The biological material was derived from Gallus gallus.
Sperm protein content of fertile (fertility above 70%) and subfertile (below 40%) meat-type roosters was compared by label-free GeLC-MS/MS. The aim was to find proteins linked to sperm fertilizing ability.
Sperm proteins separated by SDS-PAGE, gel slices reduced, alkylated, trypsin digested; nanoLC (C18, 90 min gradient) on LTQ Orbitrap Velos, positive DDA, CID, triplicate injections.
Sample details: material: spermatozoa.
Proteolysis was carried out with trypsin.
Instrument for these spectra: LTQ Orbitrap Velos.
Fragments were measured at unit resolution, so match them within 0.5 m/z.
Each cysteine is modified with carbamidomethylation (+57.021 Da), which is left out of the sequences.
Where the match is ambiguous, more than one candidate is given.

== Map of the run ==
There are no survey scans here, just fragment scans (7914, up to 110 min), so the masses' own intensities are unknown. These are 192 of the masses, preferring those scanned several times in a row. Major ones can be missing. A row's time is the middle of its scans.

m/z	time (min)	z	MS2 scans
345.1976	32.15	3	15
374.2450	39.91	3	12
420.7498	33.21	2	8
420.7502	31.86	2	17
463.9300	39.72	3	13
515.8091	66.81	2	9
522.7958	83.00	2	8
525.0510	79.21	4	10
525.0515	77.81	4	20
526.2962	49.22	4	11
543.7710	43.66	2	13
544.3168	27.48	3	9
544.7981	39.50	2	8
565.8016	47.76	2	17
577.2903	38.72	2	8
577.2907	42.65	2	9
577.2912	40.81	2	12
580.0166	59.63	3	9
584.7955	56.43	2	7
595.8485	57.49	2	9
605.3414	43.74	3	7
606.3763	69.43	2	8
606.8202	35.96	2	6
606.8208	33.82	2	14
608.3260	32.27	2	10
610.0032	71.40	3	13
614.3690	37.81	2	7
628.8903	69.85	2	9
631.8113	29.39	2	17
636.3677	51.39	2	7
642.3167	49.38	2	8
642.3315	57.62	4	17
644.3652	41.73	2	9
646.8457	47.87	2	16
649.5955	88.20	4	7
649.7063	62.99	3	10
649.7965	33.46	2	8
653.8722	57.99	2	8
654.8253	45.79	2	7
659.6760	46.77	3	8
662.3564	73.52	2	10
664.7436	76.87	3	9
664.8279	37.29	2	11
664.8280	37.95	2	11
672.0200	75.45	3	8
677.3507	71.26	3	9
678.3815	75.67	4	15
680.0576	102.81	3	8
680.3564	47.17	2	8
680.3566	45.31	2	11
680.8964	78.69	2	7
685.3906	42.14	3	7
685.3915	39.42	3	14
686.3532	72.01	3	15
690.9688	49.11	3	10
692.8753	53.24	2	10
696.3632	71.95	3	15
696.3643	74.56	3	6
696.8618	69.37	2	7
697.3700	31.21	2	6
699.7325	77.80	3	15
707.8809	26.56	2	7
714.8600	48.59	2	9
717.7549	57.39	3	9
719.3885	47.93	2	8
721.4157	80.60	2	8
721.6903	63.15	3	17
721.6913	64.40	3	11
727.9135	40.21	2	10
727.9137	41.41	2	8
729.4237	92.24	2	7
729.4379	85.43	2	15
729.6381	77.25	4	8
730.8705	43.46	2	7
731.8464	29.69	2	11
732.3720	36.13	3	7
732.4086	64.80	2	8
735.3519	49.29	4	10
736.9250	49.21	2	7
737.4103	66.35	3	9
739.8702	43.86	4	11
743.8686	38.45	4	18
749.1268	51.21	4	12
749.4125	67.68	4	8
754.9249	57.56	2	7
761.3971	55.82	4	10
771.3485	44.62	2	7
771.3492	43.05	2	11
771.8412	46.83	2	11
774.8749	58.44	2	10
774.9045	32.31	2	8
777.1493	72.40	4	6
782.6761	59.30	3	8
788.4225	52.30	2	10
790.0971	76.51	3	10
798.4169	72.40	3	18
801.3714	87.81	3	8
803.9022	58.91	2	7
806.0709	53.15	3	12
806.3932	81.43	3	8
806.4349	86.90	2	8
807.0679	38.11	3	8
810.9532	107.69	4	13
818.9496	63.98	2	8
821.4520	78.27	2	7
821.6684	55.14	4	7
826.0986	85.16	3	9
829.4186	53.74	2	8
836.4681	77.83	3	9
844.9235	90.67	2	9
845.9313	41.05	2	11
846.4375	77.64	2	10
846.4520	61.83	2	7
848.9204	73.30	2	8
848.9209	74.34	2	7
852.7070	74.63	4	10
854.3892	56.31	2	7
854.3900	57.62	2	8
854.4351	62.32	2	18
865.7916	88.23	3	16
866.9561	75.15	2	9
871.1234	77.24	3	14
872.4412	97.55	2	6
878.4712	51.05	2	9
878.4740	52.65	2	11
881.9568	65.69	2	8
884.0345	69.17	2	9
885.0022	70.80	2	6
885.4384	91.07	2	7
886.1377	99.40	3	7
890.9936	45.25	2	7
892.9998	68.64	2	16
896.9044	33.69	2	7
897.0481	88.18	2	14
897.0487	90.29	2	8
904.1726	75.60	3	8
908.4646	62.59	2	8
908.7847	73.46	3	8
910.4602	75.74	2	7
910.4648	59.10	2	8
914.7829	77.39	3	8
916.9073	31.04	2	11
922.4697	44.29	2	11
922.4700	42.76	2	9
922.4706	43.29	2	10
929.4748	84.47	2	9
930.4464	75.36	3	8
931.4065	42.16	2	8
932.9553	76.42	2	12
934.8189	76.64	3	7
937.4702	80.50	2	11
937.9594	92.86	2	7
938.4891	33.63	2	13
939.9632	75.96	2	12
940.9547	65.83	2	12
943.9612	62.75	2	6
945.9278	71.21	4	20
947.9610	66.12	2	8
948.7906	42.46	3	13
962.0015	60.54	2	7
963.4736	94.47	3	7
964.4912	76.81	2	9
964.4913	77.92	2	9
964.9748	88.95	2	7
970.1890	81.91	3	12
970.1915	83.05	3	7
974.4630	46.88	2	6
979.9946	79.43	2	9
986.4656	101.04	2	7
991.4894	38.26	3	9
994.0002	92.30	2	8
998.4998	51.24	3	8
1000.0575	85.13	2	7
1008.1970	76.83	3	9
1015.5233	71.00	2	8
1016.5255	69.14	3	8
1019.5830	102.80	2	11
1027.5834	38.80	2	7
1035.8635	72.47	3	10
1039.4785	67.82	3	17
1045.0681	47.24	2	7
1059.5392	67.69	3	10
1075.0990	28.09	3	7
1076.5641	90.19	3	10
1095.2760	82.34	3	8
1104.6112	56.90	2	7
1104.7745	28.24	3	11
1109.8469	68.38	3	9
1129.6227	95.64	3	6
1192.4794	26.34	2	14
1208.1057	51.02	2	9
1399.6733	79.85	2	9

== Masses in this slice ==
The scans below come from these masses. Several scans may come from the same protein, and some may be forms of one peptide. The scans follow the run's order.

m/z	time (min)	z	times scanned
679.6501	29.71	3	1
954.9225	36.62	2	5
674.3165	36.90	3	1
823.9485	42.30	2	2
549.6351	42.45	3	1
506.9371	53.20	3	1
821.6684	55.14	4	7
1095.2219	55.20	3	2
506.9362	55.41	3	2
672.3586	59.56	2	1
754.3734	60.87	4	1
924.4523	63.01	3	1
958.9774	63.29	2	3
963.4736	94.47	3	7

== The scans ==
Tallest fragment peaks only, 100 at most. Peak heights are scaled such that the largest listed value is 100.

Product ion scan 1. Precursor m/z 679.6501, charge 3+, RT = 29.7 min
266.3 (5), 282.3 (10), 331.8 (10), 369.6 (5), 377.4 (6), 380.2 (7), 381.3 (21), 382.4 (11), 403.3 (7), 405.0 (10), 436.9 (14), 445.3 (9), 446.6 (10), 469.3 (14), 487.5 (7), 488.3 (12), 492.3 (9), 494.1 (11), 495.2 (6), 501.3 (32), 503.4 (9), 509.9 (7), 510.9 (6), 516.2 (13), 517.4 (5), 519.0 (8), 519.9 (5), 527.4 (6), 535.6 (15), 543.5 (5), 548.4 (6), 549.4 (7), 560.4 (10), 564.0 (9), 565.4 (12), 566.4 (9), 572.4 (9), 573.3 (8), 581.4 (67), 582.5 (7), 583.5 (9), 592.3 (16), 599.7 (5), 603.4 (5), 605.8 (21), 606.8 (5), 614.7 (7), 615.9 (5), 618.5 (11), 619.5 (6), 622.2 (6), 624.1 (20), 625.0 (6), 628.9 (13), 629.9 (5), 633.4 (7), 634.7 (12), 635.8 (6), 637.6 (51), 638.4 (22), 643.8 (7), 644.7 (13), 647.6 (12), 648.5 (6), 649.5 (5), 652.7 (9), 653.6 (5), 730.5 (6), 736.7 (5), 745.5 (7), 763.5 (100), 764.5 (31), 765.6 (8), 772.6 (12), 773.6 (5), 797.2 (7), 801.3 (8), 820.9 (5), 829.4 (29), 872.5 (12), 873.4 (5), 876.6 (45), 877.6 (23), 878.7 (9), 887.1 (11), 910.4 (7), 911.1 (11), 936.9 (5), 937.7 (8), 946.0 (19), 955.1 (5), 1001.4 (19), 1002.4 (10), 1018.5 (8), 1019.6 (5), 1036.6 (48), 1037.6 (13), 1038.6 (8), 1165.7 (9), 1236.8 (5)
Marked peaks: 381.3 y3, 565.4 y5, 331.8 y6(2+), 763.5 y7, 876.6 y8, 1036.6 y9, 519.0 y9(2+), 1165.7 y10, 583.5 y10(2+), 1236.8 y11, 955.1 y16(2+), 266.3 b2, 380.2 b3, 801.3 b6, 872.5 b7, 436.9 b7(2+), 1001.4 b8, 501.3 b8(2+), 581.4 b9(2+), 910.4 b15(2+), 745.5 y7-H2O, 1018.5 y9-H2O, 572.4 b9-H2O(2+), 628.9 b10-H2O(2+), 772.6 y13(2+) or b13(2+), 829.4 y14(2+) or b14(2+), 946.0 b16(2+) or y16-H2O(2+), 764.5 y7 M+1, 873.4 b7 M+1, 877.6 y8 M+1, 1002.4 b8 M+1, 1037.6 y9 M+1
Match: KHNNCM[Oxidation]AECLTPAIYAK, 98%
Protein: Creatine kinase S-type, mitochondrial (CKMT2, P11009)

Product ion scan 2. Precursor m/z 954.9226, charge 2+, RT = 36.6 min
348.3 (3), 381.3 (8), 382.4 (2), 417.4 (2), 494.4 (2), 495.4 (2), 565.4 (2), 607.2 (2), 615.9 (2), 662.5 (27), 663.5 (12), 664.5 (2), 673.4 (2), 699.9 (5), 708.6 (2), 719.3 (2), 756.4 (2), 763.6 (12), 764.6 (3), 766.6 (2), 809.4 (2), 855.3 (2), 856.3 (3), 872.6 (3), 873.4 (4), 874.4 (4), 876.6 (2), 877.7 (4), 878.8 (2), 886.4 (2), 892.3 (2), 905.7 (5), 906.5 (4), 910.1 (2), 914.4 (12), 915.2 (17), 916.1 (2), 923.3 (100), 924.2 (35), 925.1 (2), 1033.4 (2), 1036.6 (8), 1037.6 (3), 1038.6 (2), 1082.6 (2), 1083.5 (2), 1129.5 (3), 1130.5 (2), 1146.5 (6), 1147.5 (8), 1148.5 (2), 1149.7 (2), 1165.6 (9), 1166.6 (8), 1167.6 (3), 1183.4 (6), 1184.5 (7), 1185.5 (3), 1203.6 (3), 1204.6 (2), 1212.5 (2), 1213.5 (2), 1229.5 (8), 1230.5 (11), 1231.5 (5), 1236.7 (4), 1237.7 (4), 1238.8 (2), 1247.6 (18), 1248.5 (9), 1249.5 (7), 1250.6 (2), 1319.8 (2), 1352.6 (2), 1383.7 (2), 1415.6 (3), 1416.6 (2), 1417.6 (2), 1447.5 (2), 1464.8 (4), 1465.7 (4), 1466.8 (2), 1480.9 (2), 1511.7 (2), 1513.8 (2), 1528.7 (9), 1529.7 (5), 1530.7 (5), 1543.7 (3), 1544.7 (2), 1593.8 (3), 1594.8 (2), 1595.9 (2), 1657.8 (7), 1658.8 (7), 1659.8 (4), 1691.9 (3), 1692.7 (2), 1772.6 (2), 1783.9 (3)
Compared with scan 1, the neutral mass is about 128.10 Da lighter. Recurring here: scan 1's y3, y5, y7, y8, y9, y10 and y11. Moved by the same mass: scan 1's b8 to 873.4 (b7 here).
Marked peaks: 381.3 y3, 494.4 y4, 565.4 y5, 662.5 y6, 763.6 y7, 876.6 y8, 1036.6 y9, 1165.6 y10, 1236.7 y11, 1543.7 y13, 1657.8 y14, 873.4 b7, 1033.4 b8, 1146.5 b9, 1247.6 b10, 1415.6 b12, 1528.7 b13, 1691.9 b14, 348.3 b3-H2O, 855.3 b7-H2O, 856.3 b7-NH3, 1129.5 b9-NH3, 1229.5 b10-H2O, 1230.5 b10-NH3, 1511.7 b13-NH3, 382.4 y3 M+1, 663.5 y6 M+1, 764.6 y7 M+1, 1037.6 y9 M+1, 1130.5 b9-NH3 M+1, 1166.6 y10 M+1, 1231.5 b10-NH3 M+1, 1248.5 b10 M+1, 1416.6 b12 M+1, 1529.7 b13 M+1, 1544.7 y13 M+1, 1658.8 y14 M+1, 1692.7 b14 M+1
Match: HNNCM[Oxidation]AECLTPAIYAK, 99%
Protein: Creatine kinase S-type, mitochondrial (CKMT2, P11009)

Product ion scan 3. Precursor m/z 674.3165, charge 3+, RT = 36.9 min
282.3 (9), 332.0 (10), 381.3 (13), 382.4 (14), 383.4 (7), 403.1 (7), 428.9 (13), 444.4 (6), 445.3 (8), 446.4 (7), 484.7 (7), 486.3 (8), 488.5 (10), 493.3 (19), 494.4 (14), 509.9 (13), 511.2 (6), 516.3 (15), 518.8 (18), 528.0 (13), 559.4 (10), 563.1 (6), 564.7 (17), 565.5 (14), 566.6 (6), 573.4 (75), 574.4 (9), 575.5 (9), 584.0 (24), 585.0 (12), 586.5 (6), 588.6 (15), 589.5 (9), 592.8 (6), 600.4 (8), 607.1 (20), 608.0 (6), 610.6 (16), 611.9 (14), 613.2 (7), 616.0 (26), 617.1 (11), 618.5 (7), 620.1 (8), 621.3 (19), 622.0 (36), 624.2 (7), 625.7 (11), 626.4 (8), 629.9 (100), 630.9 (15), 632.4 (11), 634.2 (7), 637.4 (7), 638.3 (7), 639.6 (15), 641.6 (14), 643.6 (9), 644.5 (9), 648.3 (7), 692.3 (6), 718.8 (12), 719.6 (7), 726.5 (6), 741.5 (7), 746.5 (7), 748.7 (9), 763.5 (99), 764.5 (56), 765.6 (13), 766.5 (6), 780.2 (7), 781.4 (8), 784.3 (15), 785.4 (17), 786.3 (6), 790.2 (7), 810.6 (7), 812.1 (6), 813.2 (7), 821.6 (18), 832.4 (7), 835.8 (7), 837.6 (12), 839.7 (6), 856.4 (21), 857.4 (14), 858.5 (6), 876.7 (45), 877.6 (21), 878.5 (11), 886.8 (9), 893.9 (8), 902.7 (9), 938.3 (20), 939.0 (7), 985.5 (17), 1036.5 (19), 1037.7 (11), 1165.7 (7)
Compared with scan 1, this peptide measures about 16.00 Da lighter. Shared peaks include scan 1's y3, y6(2+), y7, y8, y9, y9(2+) and y10. Shifted by that mass, divided by the ion's charge: scan 1's b6 to 785.4, b7 to 856.4, b7(2+) to 428.9, b8 to 985.5, b8(2+) to 493.3.
Marked peaks: 381.3 y3, 332.0 y6(2+), 763.5 y7, 876.7 y8, 1036.5 y9, 518.8 y9(2+), 1165.7 y10, 821.6 y14(2+), 785.4 b6, 856.4 b7, 428.9 b7(2+), 985.5 b8, 493.3 b8(2+), 573.4 b9(2+), 629.9 b10(2+), 902.7 b15(2+), 644.5 y6-H2O, 746.5 y7-NH3, 637.4 b5-NH3, 786.3 b6 M+1, 857.4 b7 M+1, 877.6 y8 M+1, 1037.7 y9 M+1
Match: KHNNCMAECLTPAIYAK, 99%
Protein: Creatine kinase S-type, mitochondrial (CKMT2, P11009)

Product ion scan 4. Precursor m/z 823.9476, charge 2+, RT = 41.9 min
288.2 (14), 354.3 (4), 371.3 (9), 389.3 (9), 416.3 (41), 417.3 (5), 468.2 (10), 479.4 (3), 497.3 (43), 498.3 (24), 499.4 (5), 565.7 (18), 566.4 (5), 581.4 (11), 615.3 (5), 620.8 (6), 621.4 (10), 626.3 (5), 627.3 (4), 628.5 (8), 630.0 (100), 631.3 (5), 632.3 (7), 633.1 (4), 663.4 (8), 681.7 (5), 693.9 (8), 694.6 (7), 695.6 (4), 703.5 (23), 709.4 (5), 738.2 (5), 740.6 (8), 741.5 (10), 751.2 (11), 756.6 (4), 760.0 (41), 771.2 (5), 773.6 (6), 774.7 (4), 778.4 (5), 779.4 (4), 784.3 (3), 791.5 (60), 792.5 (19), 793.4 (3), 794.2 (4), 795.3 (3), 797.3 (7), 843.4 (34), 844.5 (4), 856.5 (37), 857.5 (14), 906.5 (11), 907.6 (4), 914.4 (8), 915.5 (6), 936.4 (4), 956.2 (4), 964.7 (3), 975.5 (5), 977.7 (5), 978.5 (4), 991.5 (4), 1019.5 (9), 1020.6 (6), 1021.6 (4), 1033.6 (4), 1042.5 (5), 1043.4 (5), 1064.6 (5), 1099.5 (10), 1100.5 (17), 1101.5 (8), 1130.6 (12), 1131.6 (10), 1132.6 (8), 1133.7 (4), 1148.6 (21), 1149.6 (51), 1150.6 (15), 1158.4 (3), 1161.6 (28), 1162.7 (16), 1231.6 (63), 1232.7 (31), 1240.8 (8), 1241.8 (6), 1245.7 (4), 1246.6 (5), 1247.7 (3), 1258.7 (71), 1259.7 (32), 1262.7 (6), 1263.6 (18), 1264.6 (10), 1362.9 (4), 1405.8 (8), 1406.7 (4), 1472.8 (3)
Marked peaks: 416.3 y3, 628.5 y5, 791.5 y6, 906.5 y7, 977.7 y8, 1064.6 y9, 1161.6 y10, 581.4 y10(2+), 1258.7 y11, 630.0 y11(2+), 1405.8 y12, 703.5 y12(2+), 760.0 y13(2+), 389.3 b3, 741.5 b7, 856.5 b8, 1019.5 b9, 1231.6 b11, 773.6 y6-H2O, 468.2 b4-H2O, 566.4 b5-NH3, 371.3 b3-H2O or b7(2+), 751.2 b13(2+) or y13-H2O(2+), 417.3 y3 M+1, 792.5 y6 M+1, 857.5 b8 M+1, 907.6 y7 M+1, 1020.6 b9 M+1, 1162.7 y10 M+1, 1232.7 b11 M+1, 1259.7 y11 M+1, 1406.7 y12 M+1
Match: KLFPPSADYPDLRK, 99%
Protein: Creatine kinase S-type, mitochondrial (CKMT2, P11009)

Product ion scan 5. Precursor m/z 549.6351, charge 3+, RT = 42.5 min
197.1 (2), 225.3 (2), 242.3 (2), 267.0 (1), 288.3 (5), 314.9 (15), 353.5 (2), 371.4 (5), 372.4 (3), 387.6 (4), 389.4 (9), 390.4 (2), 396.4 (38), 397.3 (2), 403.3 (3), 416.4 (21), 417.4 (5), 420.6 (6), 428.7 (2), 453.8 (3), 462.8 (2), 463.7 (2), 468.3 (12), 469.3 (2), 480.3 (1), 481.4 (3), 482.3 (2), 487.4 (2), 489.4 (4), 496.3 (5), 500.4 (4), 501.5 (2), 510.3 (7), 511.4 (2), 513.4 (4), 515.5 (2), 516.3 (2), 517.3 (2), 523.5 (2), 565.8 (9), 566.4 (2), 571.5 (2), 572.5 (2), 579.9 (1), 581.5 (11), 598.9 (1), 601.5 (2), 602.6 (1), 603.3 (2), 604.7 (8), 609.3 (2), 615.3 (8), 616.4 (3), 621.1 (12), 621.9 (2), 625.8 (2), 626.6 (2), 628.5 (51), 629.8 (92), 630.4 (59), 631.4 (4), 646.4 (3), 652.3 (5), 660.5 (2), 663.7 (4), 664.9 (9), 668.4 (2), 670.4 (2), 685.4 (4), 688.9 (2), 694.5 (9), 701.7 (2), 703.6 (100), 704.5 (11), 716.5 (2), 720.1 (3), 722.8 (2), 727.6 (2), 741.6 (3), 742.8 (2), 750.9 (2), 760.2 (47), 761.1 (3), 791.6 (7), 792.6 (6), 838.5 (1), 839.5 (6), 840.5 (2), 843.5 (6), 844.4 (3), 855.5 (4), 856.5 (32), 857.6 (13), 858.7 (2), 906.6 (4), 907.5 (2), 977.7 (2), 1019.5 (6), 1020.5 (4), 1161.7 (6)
The same neutral mass as scan 4, in a different charge state. Shared peaks include that scan's y5, y6, y7, y10, y10(2+), y11(2+), y12(2+) and y13(2+).
Marked peaks: 416.4 y3, 628.5 y5, 314.9 y5(2+), 791.6 y6, 396.4 y6(2+), 906.6 y7, 453.8 y7(2+), 489.4 y8(2+), 1161.7 y10, 581.5 y10(2+), 629.8 y11(2+), 703.6 y12(2+), 760.2 y13(2+), 389.4 b3, 741.6 b7, 856.5 b8, 510.3 b9(2+), 513.4 y4-H2O, 621.1 y11-H2O(2+), 694.5 y12-H2O(2+), 225.3 b2-NH3, 468.3 b4-H2O, 566.4 b5-NH3, 839.5 b8-NH3, 390.4 b3 M+1, 417.4 y3 M+1, 469.3 b4-H2O M+1, 840.5 b8-NH3 M+1, 857.6 b8 M+1, 907.5 y7 M+1
Match: KLFPPSADYPDLRK, 99%
Protein: Creatine kinase S-type, mitochondrial (CKMT2, P11009)

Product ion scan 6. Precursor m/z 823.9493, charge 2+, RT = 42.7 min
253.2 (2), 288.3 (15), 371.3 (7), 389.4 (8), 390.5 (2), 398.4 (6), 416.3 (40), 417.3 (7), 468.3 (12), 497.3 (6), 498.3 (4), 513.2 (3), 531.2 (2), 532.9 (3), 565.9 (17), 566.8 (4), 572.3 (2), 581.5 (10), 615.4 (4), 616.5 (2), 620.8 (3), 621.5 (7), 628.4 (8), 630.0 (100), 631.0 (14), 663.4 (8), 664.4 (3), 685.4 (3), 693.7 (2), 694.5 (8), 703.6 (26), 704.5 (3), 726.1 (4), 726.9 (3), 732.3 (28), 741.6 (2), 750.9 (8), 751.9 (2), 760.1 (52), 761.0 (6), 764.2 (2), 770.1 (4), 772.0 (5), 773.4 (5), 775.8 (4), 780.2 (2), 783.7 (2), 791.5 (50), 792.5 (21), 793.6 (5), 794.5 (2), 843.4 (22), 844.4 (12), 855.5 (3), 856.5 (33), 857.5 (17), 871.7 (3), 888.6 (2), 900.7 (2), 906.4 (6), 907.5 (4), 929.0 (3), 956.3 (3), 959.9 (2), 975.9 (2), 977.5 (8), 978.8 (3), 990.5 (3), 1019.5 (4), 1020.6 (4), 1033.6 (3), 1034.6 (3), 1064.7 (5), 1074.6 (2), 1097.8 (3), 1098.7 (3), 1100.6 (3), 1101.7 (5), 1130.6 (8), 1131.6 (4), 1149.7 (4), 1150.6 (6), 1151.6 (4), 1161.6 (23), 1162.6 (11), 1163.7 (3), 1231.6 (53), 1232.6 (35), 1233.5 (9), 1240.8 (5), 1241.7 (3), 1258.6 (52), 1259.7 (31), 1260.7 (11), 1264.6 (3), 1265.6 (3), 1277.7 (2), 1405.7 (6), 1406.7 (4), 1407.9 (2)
The same neutral mass as scan 5, at another charge and at about the same time. Recurring here: scan 5's y5, y6, y7, y10, y10(2+), y11(2+), y12(2+) and y13(2+).
Marked peaks: 416.3 y3, 628.4 y5, 791.5 y6, 906.4 y7, 977.5 y8, 1161.6 y10, 581.5 y10(2+), 1258.6 y11, 630.0 y11(2+), 1405.7 y12, 703.6 y12(2+), 760.1 y13(2+), 741.6 b7, 856.5 b8, 1019.5 b9, 1231.6 b11, 398.4 y3-H2O, 888.6 y7-H2O, 1240.8 y11-H2O, 694.5 y12-H2O(2+), 468.3 b4-H2O, 750.9 b13(2+) or y13-H2O(2+), 417.3 y3 M+1, 792.5 y6 M+1, 857.5 b8 M+1, 907.5 y7 M+1, 1162.6 y10 M+1, 1232.6 b11 M+1, 1259.7 y11 M+1, 1406.7 y12 M+1
Match: KLFPPSADYPDLRK, 99%
Protein: Creatine kinase S-type, mitochondrial (CKMT2, P11009)

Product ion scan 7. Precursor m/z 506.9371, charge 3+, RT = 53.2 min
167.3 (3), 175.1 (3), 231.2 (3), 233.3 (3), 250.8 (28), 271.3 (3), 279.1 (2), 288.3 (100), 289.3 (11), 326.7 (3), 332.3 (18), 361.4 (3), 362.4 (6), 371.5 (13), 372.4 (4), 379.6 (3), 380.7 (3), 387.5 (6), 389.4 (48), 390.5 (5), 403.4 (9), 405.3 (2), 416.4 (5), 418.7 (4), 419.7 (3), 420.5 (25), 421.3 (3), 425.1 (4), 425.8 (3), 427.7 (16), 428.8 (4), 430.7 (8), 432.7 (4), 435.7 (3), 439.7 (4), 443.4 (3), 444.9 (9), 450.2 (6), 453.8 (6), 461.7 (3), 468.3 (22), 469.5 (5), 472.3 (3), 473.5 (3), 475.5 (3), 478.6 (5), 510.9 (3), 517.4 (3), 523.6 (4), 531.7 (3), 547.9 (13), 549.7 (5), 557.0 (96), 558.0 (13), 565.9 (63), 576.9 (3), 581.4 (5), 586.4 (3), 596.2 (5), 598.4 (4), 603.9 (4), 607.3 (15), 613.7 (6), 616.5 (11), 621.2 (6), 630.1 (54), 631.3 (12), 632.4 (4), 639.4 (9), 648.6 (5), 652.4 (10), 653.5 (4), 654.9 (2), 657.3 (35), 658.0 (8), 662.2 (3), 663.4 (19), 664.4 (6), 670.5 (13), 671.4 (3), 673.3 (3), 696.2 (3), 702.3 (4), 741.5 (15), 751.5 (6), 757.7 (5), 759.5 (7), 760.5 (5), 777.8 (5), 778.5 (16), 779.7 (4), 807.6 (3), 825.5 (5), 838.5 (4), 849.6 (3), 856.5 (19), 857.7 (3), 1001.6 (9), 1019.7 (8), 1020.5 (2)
Compared with scan 4, this peptide measures about 128.09 Da lighter. Recurring here: that scan's b3, b7, b8 and b9. Moved by the same mass, divided by the ion's charge: that scan's y3 to 288.3 (y2 here), y6 to 663.4 (y5 here), y7 to 778.5 (y6 here), y8 to 849.6 (y7 here), y11(2+) to 565.9 (y10(2+) here).
Marked peaks: 175.1 y1, 288.3 y2, 403.4 y3, 250.8 y4(2+), 663.4 y5, 332.3 y5(2+), 778.5 y6, 849.6 y7, 565.9 y10(2+), 639.4 y11(2+), 389.4 b3, 670.5 b6, 741.5 b7, 371.5 b7(2+), 856.5 b8, 1019.7 b9, 616.5 b11(2+), 271.3 y2-NH3, 557.0 y10-H2O(2+), 652.4 b6-H2O, 1001.6 b9-H2O, 390.5 b3 M+1, 653.5 b6-H2O M+1, 664.4 y5 M+1, 671.4 b6 M+1, 779.7 y6 M+1, 857.7 b8 M+1, 1020.5 b9 M+1
Match: KLFPPSADYPDLR, 99%
Protein: Creatine kinase S-type, mitochondrial (CKMT2, P11009)

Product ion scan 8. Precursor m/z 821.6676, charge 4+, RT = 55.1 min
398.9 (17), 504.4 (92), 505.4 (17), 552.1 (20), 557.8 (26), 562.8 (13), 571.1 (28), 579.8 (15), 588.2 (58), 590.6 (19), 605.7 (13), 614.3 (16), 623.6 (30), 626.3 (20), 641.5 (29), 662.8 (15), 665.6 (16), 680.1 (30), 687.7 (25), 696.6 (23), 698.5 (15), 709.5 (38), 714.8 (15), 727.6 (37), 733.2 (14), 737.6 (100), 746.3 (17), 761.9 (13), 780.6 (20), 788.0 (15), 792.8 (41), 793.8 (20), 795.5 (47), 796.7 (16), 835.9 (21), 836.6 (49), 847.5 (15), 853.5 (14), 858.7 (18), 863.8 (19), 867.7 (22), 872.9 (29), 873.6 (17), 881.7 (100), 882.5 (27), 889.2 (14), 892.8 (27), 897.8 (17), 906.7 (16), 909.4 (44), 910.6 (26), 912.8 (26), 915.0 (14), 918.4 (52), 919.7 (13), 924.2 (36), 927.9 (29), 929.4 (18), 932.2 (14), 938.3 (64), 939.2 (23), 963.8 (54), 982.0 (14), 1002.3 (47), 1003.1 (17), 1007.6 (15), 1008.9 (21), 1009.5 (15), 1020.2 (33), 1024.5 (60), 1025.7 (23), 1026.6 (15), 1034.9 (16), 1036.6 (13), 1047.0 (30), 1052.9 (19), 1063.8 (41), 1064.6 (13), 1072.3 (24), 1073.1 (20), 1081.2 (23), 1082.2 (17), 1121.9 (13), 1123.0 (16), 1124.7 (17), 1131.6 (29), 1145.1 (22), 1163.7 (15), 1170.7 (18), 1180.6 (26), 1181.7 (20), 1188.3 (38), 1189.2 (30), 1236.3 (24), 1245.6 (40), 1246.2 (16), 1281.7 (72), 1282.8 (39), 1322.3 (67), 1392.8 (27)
Marked peaks: 504.4 y4, 698.5 y6, 795.5 y7, 909.4 y8, 1024.5 y9, 1180.6 y11, 1281.7 y12, 761.9 y14(2+), 963.8 y17(2+), 1020.2 y18(2+), 1063.8 y19(2+), 1145.1 y20(2+), 626.3 b5, 727.6 b6, 579.8 b10(2+), 680.1 b12(2+), 737.6 b13(2+), 881.7 b15(2+), 588.2 b15(3+), 938.3 b16(2+), 1002.3 b17(2+), 1052.9 b18(2+), 1081.2 b19(2+), 1188.3 b21(2+), 1322.3 b24(2+), 641.5 y5 or y12(2+), 709.5 y19(3+) or b6-H2O, 505.4 y4 M+1, 796.7 y7 M+1, 910.6 y8 M+1, 1025.7 y9 M+1, 1181.7 y11 M+1, 1282.8 y12 M+1
Match: LRDKLTPNGYSLDQCIQTGVDNPGHPFIK, 99%
Protein: Creatine kinase S-type, mitochondrial (CKMT2, P11009)

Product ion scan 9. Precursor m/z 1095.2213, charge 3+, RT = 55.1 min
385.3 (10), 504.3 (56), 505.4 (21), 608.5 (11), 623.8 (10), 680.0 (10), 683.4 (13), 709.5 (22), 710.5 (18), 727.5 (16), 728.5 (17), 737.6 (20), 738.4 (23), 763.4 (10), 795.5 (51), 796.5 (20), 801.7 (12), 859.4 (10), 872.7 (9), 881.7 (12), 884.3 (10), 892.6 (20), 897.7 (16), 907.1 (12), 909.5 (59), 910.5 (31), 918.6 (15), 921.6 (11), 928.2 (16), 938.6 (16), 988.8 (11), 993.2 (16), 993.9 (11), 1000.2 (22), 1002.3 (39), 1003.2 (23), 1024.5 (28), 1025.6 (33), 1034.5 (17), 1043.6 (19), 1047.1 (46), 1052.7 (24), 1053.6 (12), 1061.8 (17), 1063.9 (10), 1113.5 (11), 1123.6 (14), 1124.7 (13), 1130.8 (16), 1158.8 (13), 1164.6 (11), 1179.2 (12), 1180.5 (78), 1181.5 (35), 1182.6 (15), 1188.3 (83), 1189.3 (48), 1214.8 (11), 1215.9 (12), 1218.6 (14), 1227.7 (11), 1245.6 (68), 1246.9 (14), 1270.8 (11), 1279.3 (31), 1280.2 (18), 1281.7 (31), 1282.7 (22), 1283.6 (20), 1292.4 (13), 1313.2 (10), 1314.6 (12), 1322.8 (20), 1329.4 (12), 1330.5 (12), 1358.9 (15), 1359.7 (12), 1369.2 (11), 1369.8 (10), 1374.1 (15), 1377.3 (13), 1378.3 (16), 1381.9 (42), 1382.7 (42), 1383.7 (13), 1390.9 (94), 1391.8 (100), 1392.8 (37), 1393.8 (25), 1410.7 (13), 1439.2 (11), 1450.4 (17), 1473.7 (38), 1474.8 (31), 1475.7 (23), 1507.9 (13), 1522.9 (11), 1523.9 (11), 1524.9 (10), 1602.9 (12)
The same neutral mass as scan 8, at another charge and at about the same time. Shared peaks include that scan's b18(2+), b21(2+), y4, y7, y8, y9, y11 and y12.
Marked peaks: 504.3 y4, 795.5 y7, 909.5 y8, 1024.5 y9, 1123.6 y10, 1180.5 y11, 1281.7 y12, 1522.9 y14, 1279.3 y23(2+), 1450.4 y26(2+), 1507.9 y27(2+), 938.6 b8, 1245.6 b11, 680.0 b12(2+), 1473.7 b13, 737.6 b13(2+), 801.7 b14(2+), 1002.3 b17(2+), 1052.7 b18(2+), 1130.8 b20(2+), 1188.3 b21(2+), 1390.9 b25(2+), 1439.2 b26(2+), 993.2 b17-H2O(2+), 1179.2 b21-H2O(2+), 1313.2 b24-H2O(2+), 505.4 y4 M+1, 796.5 y7 M+1, 910.5 y8 M+1, 1181.5 y11 M+1, 1282.7 y12 M+1, 1474.8 b13 M+1, 1523.9 y14 M+1
Match: LRDKLTPNGYSLDQCIQTGVDNPGHPFIK, 99%
Protein: Creatine kinase S-type, mitochondrial (CKMT2, P11009)

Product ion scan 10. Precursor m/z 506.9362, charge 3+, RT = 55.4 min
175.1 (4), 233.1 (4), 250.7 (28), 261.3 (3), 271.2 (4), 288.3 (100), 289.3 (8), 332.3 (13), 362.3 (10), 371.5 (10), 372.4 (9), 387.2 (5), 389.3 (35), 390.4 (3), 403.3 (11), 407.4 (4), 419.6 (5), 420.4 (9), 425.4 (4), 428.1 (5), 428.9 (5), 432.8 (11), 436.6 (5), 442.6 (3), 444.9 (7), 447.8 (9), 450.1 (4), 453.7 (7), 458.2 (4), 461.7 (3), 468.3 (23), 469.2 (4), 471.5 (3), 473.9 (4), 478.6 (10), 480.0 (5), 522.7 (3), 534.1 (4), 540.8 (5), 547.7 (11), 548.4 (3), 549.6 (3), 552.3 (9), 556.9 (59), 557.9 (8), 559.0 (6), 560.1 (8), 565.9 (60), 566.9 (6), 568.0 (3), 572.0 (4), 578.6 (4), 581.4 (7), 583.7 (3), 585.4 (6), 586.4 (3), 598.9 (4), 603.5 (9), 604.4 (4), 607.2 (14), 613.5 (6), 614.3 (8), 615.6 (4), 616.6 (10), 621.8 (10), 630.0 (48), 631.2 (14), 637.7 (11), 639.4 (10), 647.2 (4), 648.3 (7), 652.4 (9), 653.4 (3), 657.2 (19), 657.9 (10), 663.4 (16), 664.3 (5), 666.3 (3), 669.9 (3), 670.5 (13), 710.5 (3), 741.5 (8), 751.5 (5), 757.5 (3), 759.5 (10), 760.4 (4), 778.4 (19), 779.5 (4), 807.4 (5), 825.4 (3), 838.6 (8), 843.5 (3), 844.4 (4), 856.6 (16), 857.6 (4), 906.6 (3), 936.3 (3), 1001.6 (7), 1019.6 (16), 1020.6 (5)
Same precursor as scan 7, but 2 min later. The peaks in common include that scan's y2, y3, y4(2+), y5, y5(2+), y6, y10(2+) and y11(2+).
Marked peaks: 175.1 y1, 288.3 y2, 403.3 y3, 250.7 y4(2+), 663.4 y5, 332.3 y5(2+), 778.4 y6, 425.4 y7(2+), 565.9 y10(2+), 639.4 y11(2+), 389.3 b3, 670.5 b6, 741.5 b7, 371.5 b7(2+), 856.6 b8, 428.9 b8(2+), 1019.6 b9, 616.6 b11(2+), 556.9 y10-H2O(2+), 468.3 b4-H2O, 652.4 b6-H2O, 362.3 b7-H2O(2+), 390.4 b3 M+1, 469.2 b4-H2O M+1, 664.3 y5 M+1, 779.5 y6 M+1, 857.6 b8 M+1, 1020.6 b9 M+1
Match: KLFPPSADYPDLR, 99%
Protein: Creatine kinase S-type, mitochondrial (CKMT2, P11009)

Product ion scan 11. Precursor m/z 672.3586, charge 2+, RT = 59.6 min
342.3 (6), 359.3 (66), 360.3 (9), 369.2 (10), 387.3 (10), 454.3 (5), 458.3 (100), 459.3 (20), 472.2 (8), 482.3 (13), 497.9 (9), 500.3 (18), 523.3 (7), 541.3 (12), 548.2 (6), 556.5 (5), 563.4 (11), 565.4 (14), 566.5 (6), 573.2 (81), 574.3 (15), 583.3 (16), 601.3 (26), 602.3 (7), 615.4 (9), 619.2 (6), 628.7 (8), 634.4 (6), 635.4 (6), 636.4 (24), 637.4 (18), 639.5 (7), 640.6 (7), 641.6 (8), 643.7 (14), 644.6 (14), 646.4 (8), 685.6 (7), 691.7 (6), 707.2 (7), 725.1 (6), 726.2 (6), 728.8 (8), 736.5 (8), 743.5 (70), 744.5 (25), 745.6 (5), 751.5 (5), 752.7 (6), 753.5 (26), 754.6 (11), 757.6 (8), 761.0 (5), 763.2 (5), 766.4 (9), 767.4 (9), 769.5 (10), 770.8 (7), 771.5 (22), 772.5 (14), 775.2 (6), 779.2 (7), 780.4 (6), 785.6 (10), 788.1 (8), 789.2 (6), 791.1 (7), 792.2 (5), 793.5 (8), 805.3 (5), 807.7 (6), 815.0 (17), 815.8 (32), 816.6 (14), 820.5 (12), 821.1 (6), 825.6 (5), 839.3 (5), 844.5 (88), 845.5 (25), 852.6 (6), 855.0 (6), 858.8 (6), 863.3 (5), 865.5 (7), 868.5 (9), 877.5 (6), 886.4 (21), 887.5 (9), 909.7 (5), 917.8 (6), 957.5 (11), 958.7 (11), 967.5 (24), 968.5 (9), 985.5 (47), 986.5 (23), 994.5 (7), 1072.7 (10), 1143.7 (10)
Marked peaks: 359.3 y3, 458.3 y4, 573.2 y5, 743.5 y7, 844.5 y8, 957.5 y9, 1072.7 y10, 1143.7 y11, 387.3 b4, 500.3 b5, 601.3 b6, 771.5 b8, 886.4 b9, 985.5 b10, 342.3 y3-NH3, 369.2 b4-H2O, 482.3 b5-H2O, 583.3 b6-H2O, 753.5 b8-H2O, 868.5 b9-H2O, 967.5 b10-H2O, 472.2 a5, 360.3 y3 M+1, 459.3 y4 M+1, 574.3 y5 M+1, 602.3 b6 M+1, 744.5 y7 M+1, 754.6 b8-H2O M+1, 772.5 b8 M+1, 845.5 y8 M+1, 887.5 b9 M+1, 968.5 b10-H2O M+1, 986.5 b10 M+1
Match: SLADLTAVDVPSR, 99%
Protein: NADH dehydrogenase [ubiquinone] iron-sulfur protein 3, mitochondrial (NDUFS3, A0A8V1A222)

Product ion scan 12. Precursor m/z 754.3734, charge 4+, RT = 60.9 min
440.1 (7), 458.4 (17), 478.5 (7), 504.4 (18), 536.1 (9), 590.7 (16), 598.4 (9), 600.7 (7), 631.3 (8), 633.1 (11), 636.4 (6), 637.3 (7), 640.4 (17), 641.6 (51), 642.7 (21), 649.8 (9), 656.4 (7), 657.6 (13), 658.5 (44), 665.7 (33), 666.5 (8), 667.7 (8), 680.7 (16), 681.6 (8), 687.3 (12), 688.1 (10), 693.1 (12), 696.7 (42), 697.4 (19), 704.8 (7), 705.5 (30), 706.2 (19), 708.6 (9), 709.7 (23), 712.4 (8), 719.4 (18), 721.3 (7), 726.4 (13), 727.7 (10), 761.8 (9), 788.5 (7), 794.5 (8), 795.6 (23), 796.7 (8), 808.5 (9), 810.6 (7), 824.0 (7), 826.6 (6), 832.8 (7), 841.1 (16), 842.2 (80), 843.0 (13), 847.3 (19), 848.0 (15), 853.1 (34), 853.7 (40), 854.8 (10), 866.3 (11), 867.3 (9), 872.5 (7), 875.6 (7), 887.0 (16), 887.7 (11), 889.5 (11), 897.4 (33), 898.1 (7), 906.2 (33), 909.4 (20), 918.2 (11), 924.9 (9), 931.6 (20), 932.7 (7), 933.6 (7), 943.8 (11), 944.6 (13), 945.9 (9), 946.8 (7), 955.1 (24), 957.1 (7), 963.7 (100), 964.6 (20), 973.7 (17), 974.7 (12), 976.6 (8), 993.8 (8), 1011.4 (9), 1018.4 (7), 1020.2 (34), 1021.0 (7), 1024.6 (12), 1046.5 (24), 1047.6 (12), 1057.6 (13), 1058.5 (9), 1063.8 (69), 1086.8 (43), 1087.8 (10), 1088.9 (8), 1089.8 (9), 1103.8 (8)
Against scan 8, this peptide measures about 269.18 Da lighter. The peaks in common include that scan's y4, y7, y9, y17(2+), y18(2+) and y19(2+). Shifted by that mass, divided by the ion's charge: that scan's b6 to 458.4 (b4 here), b18(2+) to 918.2 (b16(2+) here).
Marked peaks: 504.4 y4, 641.6 y5, 795.6 y7, 1024.6 y9, 705.5 y13(2+), 842.2 y15(2+), 906.2 y16(2+), 963.7 y17(2+), 1020.2 y18(2+), 1063.8 y19(2+), 458.4 b4, 726.4 b7, 889.5 b8, 976.6 b9, 1089.8 b10, 918.2 b16(2+), 872.5 b8-NH3, 642.7 y5 M+1, 796.7 y7 M+1
Match: DKLTPNGYSLDQCIQTGVDNPGHPFIK, 99%
Protein: Creatine kinase S-type, mitochondrial (CKMT2, P11009)

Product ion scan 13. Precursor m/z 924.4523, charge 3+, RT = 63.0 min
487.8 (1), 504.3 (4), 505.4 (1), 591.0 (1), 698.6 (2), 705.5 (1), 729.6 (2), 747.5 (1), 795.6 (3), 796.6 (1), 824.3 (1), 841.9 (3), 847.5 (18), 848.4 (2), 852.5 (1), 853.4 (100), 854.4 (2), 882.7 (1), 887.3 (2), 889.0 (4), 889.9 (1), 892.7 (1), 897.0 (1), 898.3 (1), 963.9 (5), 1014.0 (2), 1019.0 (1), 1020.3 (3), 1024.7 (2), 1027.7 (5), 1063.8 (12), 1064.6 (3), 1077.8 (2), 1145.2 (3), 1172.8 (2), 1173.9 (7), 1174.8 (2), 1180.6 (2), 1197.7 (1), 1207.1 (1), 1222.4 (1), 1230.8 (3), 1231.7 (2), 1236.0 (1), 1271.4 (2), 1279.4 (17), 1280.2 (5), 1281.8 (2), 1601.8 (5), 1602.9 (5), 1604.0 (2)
Compared with scan 12, the neutral mass is about 243.13 Da lighter. The peaks in common include scan 12's y4, y7, y9, y15(2+), y17(2+), y18(2+) and y19(2+).
Marked peaks: 504.3 y4, 795.6 y7, 1024.7 y9, 1180.6 y11, 841.9 y15(2+), 963.9 y17(2+), 1020.3 y18(2+), 1063.8 y19(2+), 1145.2 y20(2+), 1173.9 y21(2+), 1230.8 y22(2+), 1279.4 y23(2+), 853.4 y23(3+), 847.5 y23-H2O(3+) or y23-NH3(3+), 505.4 y4 M+1, 796.6 y7 M+1
Match: LTPNGYSLDQCIQTGVDNPGHPFIK, 99%
Protein: Creatine kinase S-type, mitochondrial (CKMT2, P11009)

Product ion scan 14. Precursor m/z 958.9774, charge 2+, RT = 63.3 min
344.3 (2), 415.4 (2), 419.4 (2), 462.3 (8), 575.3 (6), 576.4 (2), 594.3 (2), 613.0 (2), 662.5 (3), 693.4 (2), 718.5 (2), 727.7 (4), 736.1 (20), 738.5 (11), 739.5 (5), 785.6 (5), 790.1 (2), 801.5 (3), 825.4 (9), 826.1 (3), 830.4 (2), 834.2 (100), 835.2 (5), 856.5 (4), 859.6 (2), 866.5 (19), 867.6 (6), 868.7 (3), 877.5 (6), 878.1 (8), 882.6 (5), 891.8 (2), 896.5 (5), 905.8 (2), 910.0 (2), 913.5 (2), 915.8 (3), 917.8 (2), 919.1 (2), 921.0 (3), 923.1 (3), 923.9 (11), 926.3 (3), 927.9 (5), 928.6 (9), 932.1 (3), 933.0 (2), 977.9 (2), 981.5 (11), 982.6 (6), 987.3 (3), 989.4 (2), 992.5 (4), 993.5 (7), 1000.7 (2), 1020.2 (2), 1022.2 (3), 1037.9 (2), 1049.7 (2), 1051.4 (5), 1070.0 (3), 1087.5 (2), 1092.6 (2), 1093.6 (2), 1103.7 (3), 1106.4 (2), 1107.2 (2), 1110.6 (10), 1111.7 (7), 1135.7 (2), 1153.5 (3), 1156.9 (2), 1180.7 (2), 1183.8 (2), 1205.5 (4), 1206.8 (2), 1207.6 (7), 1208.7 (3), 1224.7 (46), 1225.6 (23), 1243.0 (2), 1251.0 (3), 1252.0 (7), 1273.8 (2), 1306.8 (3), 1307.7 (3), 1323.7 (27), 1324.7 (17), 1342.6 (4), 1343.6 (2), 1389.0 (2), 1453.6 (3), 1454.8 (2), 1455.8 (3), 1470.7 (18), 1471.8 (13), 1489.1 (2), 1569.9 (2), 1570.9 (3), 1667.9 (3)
Marked peaks: 462.3 y3, 575.3 y4, 738.5 y5, 866.5 y6, 981.5 y7, 1110.6 y8, 1224.7 y9, 1323.7 y10, 1470.7 y11, 736.1 y11(2+), 1569.9 y12, 834.2 y13(2+), 877.5 y14(2+), 594.3 b5, 693.4 b6, 1342.6 b11, 1455.8 b12, 1092.6 y8-H2O, 1207.6 y9-NH3, 739.5 y5 M+1, 867.6 y6 M+1, 982.6 y7 M+1, 1111.7 y8 M+1, 1208.7 y9-NH3 M+1, 1225.6 y9 M+1, 1324.7 y10 M+1, 1343.6 b11 M+1, 1471.8 y11 M+1, 1570.9 y12 M+1
Match: YSPVFVNEDKYITWR, 99%
Protein: Sperm microtubule inner protein 6 (C9orf24, A0A8V0Y8P9)

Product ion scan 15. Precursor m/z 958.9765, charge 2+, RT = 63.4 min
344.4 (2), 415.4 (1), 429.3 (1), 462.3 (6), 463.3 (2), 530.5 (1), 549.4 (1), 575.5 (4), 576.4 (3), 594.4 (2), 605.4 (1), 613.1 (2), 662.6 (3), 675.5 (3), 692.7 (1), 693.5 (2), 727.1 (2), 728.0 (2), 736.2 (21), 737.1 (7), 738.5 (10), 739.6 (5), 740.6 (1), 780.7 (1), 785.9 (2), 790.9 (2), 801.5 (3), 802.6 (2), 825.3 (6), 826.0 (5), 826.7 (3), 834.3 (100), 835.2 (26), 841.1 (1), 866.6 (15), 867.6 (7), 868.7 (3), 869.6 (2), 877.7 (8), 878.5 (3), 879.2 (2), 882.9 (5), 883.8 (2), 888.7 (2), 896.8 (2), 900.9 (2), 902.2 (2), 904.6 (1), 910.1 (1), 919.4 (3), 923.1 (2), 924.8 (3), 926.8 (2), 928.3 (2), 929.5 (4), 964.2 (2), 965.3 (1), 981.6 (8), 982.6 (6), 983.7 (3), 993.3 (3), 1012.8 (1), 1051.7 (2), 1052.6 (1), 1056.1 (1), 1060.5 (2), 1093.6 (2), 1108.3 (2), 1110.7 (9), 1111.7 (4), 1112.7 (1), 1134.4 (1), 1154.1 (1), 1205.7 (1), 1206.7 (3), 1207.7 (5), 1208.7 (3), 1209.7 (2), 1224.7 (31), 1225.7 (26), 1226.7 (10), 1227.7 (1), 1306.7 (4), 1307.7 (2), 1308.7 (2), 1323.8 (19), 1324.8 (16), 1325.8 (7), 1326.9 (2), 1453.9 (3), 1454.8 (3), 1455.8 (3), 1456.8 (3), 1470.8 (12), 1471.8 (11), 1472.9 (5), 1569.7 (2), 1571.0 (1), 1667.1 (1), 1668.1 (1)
Same precursor as scan 14 and at about the same time. The peaks in common include scan 14's y7, y8, y9, y10, y11, y11(2+), y13(2+) and y14(2+).
Marked peaks: 462.3 y3, 575.5 y4, 738.5 y5, 866.6 y6, 981.6 y7, 1110.7 y8, 1224.7 y9, 1323.8 y10, 662.6 y10(2+), 1470.8 y11, 736.2 y11(2+), 834.3 y13(2+), 877.7 y14(2+), 693.5 b6, 1051.7 b9, 1455.8 b12, 1206.7 y9-H2O, 1207.7 y9-NH3, 1306.7 y10-NH3, 1453.9 y11-NH3, 675.5 b6-H2O, 463.3 y3 M+1, 739.6 y5 M+1, 867.6 y6 M+1, 982.6 y7 M+1, 1052.6 b9 M+1, 1111.7 y8 M+1, 1208.7 y9-NH3 M+1, 1225.7 y9 M+1, 1307.7 y10-NH3 M+1, 1324.8 y10 M+1, 1456.8 b12 M+1, 1471.8 y11 M+1
Match: YSPVFVNEDKYITWR, 99%
Protein: Sperm microtubule inner protein 6 (C9orf24, A0A8V0Y8P9)

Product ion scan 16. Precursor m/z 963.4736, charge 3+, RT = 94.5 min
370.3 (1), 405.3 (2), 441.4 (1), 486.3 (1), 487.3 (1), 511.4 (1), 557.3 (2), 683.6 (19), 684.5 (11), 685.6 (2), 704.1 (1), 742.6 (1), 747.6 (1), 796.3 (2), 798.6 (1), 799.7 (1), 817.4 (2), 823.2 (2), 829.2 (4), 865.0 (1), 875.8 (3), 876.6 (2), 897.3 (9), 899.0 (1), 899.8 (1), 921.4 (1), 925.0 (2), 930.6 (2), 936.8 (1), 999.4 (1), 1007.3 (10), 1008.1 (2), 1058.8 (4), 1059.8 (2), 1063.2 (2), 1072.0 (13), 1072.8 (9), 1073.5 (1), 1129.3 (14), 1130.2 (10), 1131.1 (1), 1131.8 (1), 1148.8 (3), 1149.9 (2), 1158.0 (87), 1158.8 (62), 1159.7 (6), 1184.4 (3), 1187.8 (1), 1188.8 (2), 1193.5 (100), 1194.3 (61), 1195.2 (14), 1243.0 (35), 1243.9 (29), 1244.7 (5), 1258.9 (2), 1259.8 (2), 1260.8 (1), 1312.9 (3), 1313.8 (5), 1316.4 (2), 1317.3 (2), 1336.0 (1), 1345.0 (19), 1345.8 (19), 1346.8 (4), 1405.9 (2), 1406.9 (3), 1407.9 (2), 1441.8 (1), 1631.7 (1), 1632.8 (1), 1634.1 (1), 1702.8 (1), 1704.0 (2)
Marked peaks: 683.6 y6, 1058.8 y9, 817.4 y14(2+), 1007.3 y17(2+), 1072.0 y18(2+), 1129.3 y19(2+), 1158.0 y20(2+), 1193.5 y21(2+), 1243.0 y22(2+), 1345.0 y24(2+), 876.6 b9, 1148.8 y20-H2O(2+), 684.5 y6 M+1, 1059.8 y9 M+1
Match: TVGM[Oxidation]VAGDEESYEVFAEIFDPVIKAR, 99%
Protein: Creatine kinase S-type, mitochondrial (CKMT2, P11009)

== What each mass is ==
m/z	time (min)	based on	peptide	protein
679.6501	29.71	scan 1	KHNNCM[Oxidation]AECLTPAIYAK	CKMT2
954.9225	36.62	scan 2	HNNCM[Oxidation]AECLTPAIYAK	CKMT2
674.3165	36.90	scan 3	KHNNCMAECLTPAIYAK	CKMT2
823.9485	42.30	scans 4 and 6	KLFPPSADYPDLRK	CKMT2
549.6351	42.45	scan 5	KLFPPSADYPDLRK	CKMT2
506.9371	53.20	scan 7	KLFPPSADYPDLR	CKMT2
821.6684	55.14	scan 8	LRDKLTPNGYSLDQCIQTGVDNPGHPFIK	CKMT2
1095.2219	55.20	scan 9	LRDKLTPNGYSLDQCIQTGVDNPGHPFIK	CKMT2
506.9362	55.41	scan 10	KLFPPSADYPDLR	CKMT2
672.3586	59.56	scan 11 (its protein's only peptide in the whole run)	SLADLTAVDVPSR	NDUFS3 (rests on one peptide)
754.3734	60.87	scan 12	DKLTPNGYSLDQCIQTGVDNPGHPFIK	CKMT2
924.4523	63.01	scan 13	LTPNGYSLDQCIQTGVDNPGHPFIK	CKMT2
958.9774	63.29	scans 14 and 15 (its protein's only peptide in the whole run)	YSPVFVNEDKYITWR	C9orf24 (rests on one peptide)
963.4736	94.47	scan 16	TVGM[Oxidation]VAGDEESYEVFAEIFDPVIKAR	CKMT2

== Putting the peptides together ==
- Scans 1, 2, 3, 4, 5, 6, 7, 8, 9, 10, 12, 13 and 16: 8 peptides of Creatine kinase S-type, mitochondrial (CKMT2, P11009). These scans cover residues 46-130 of its 419 residues.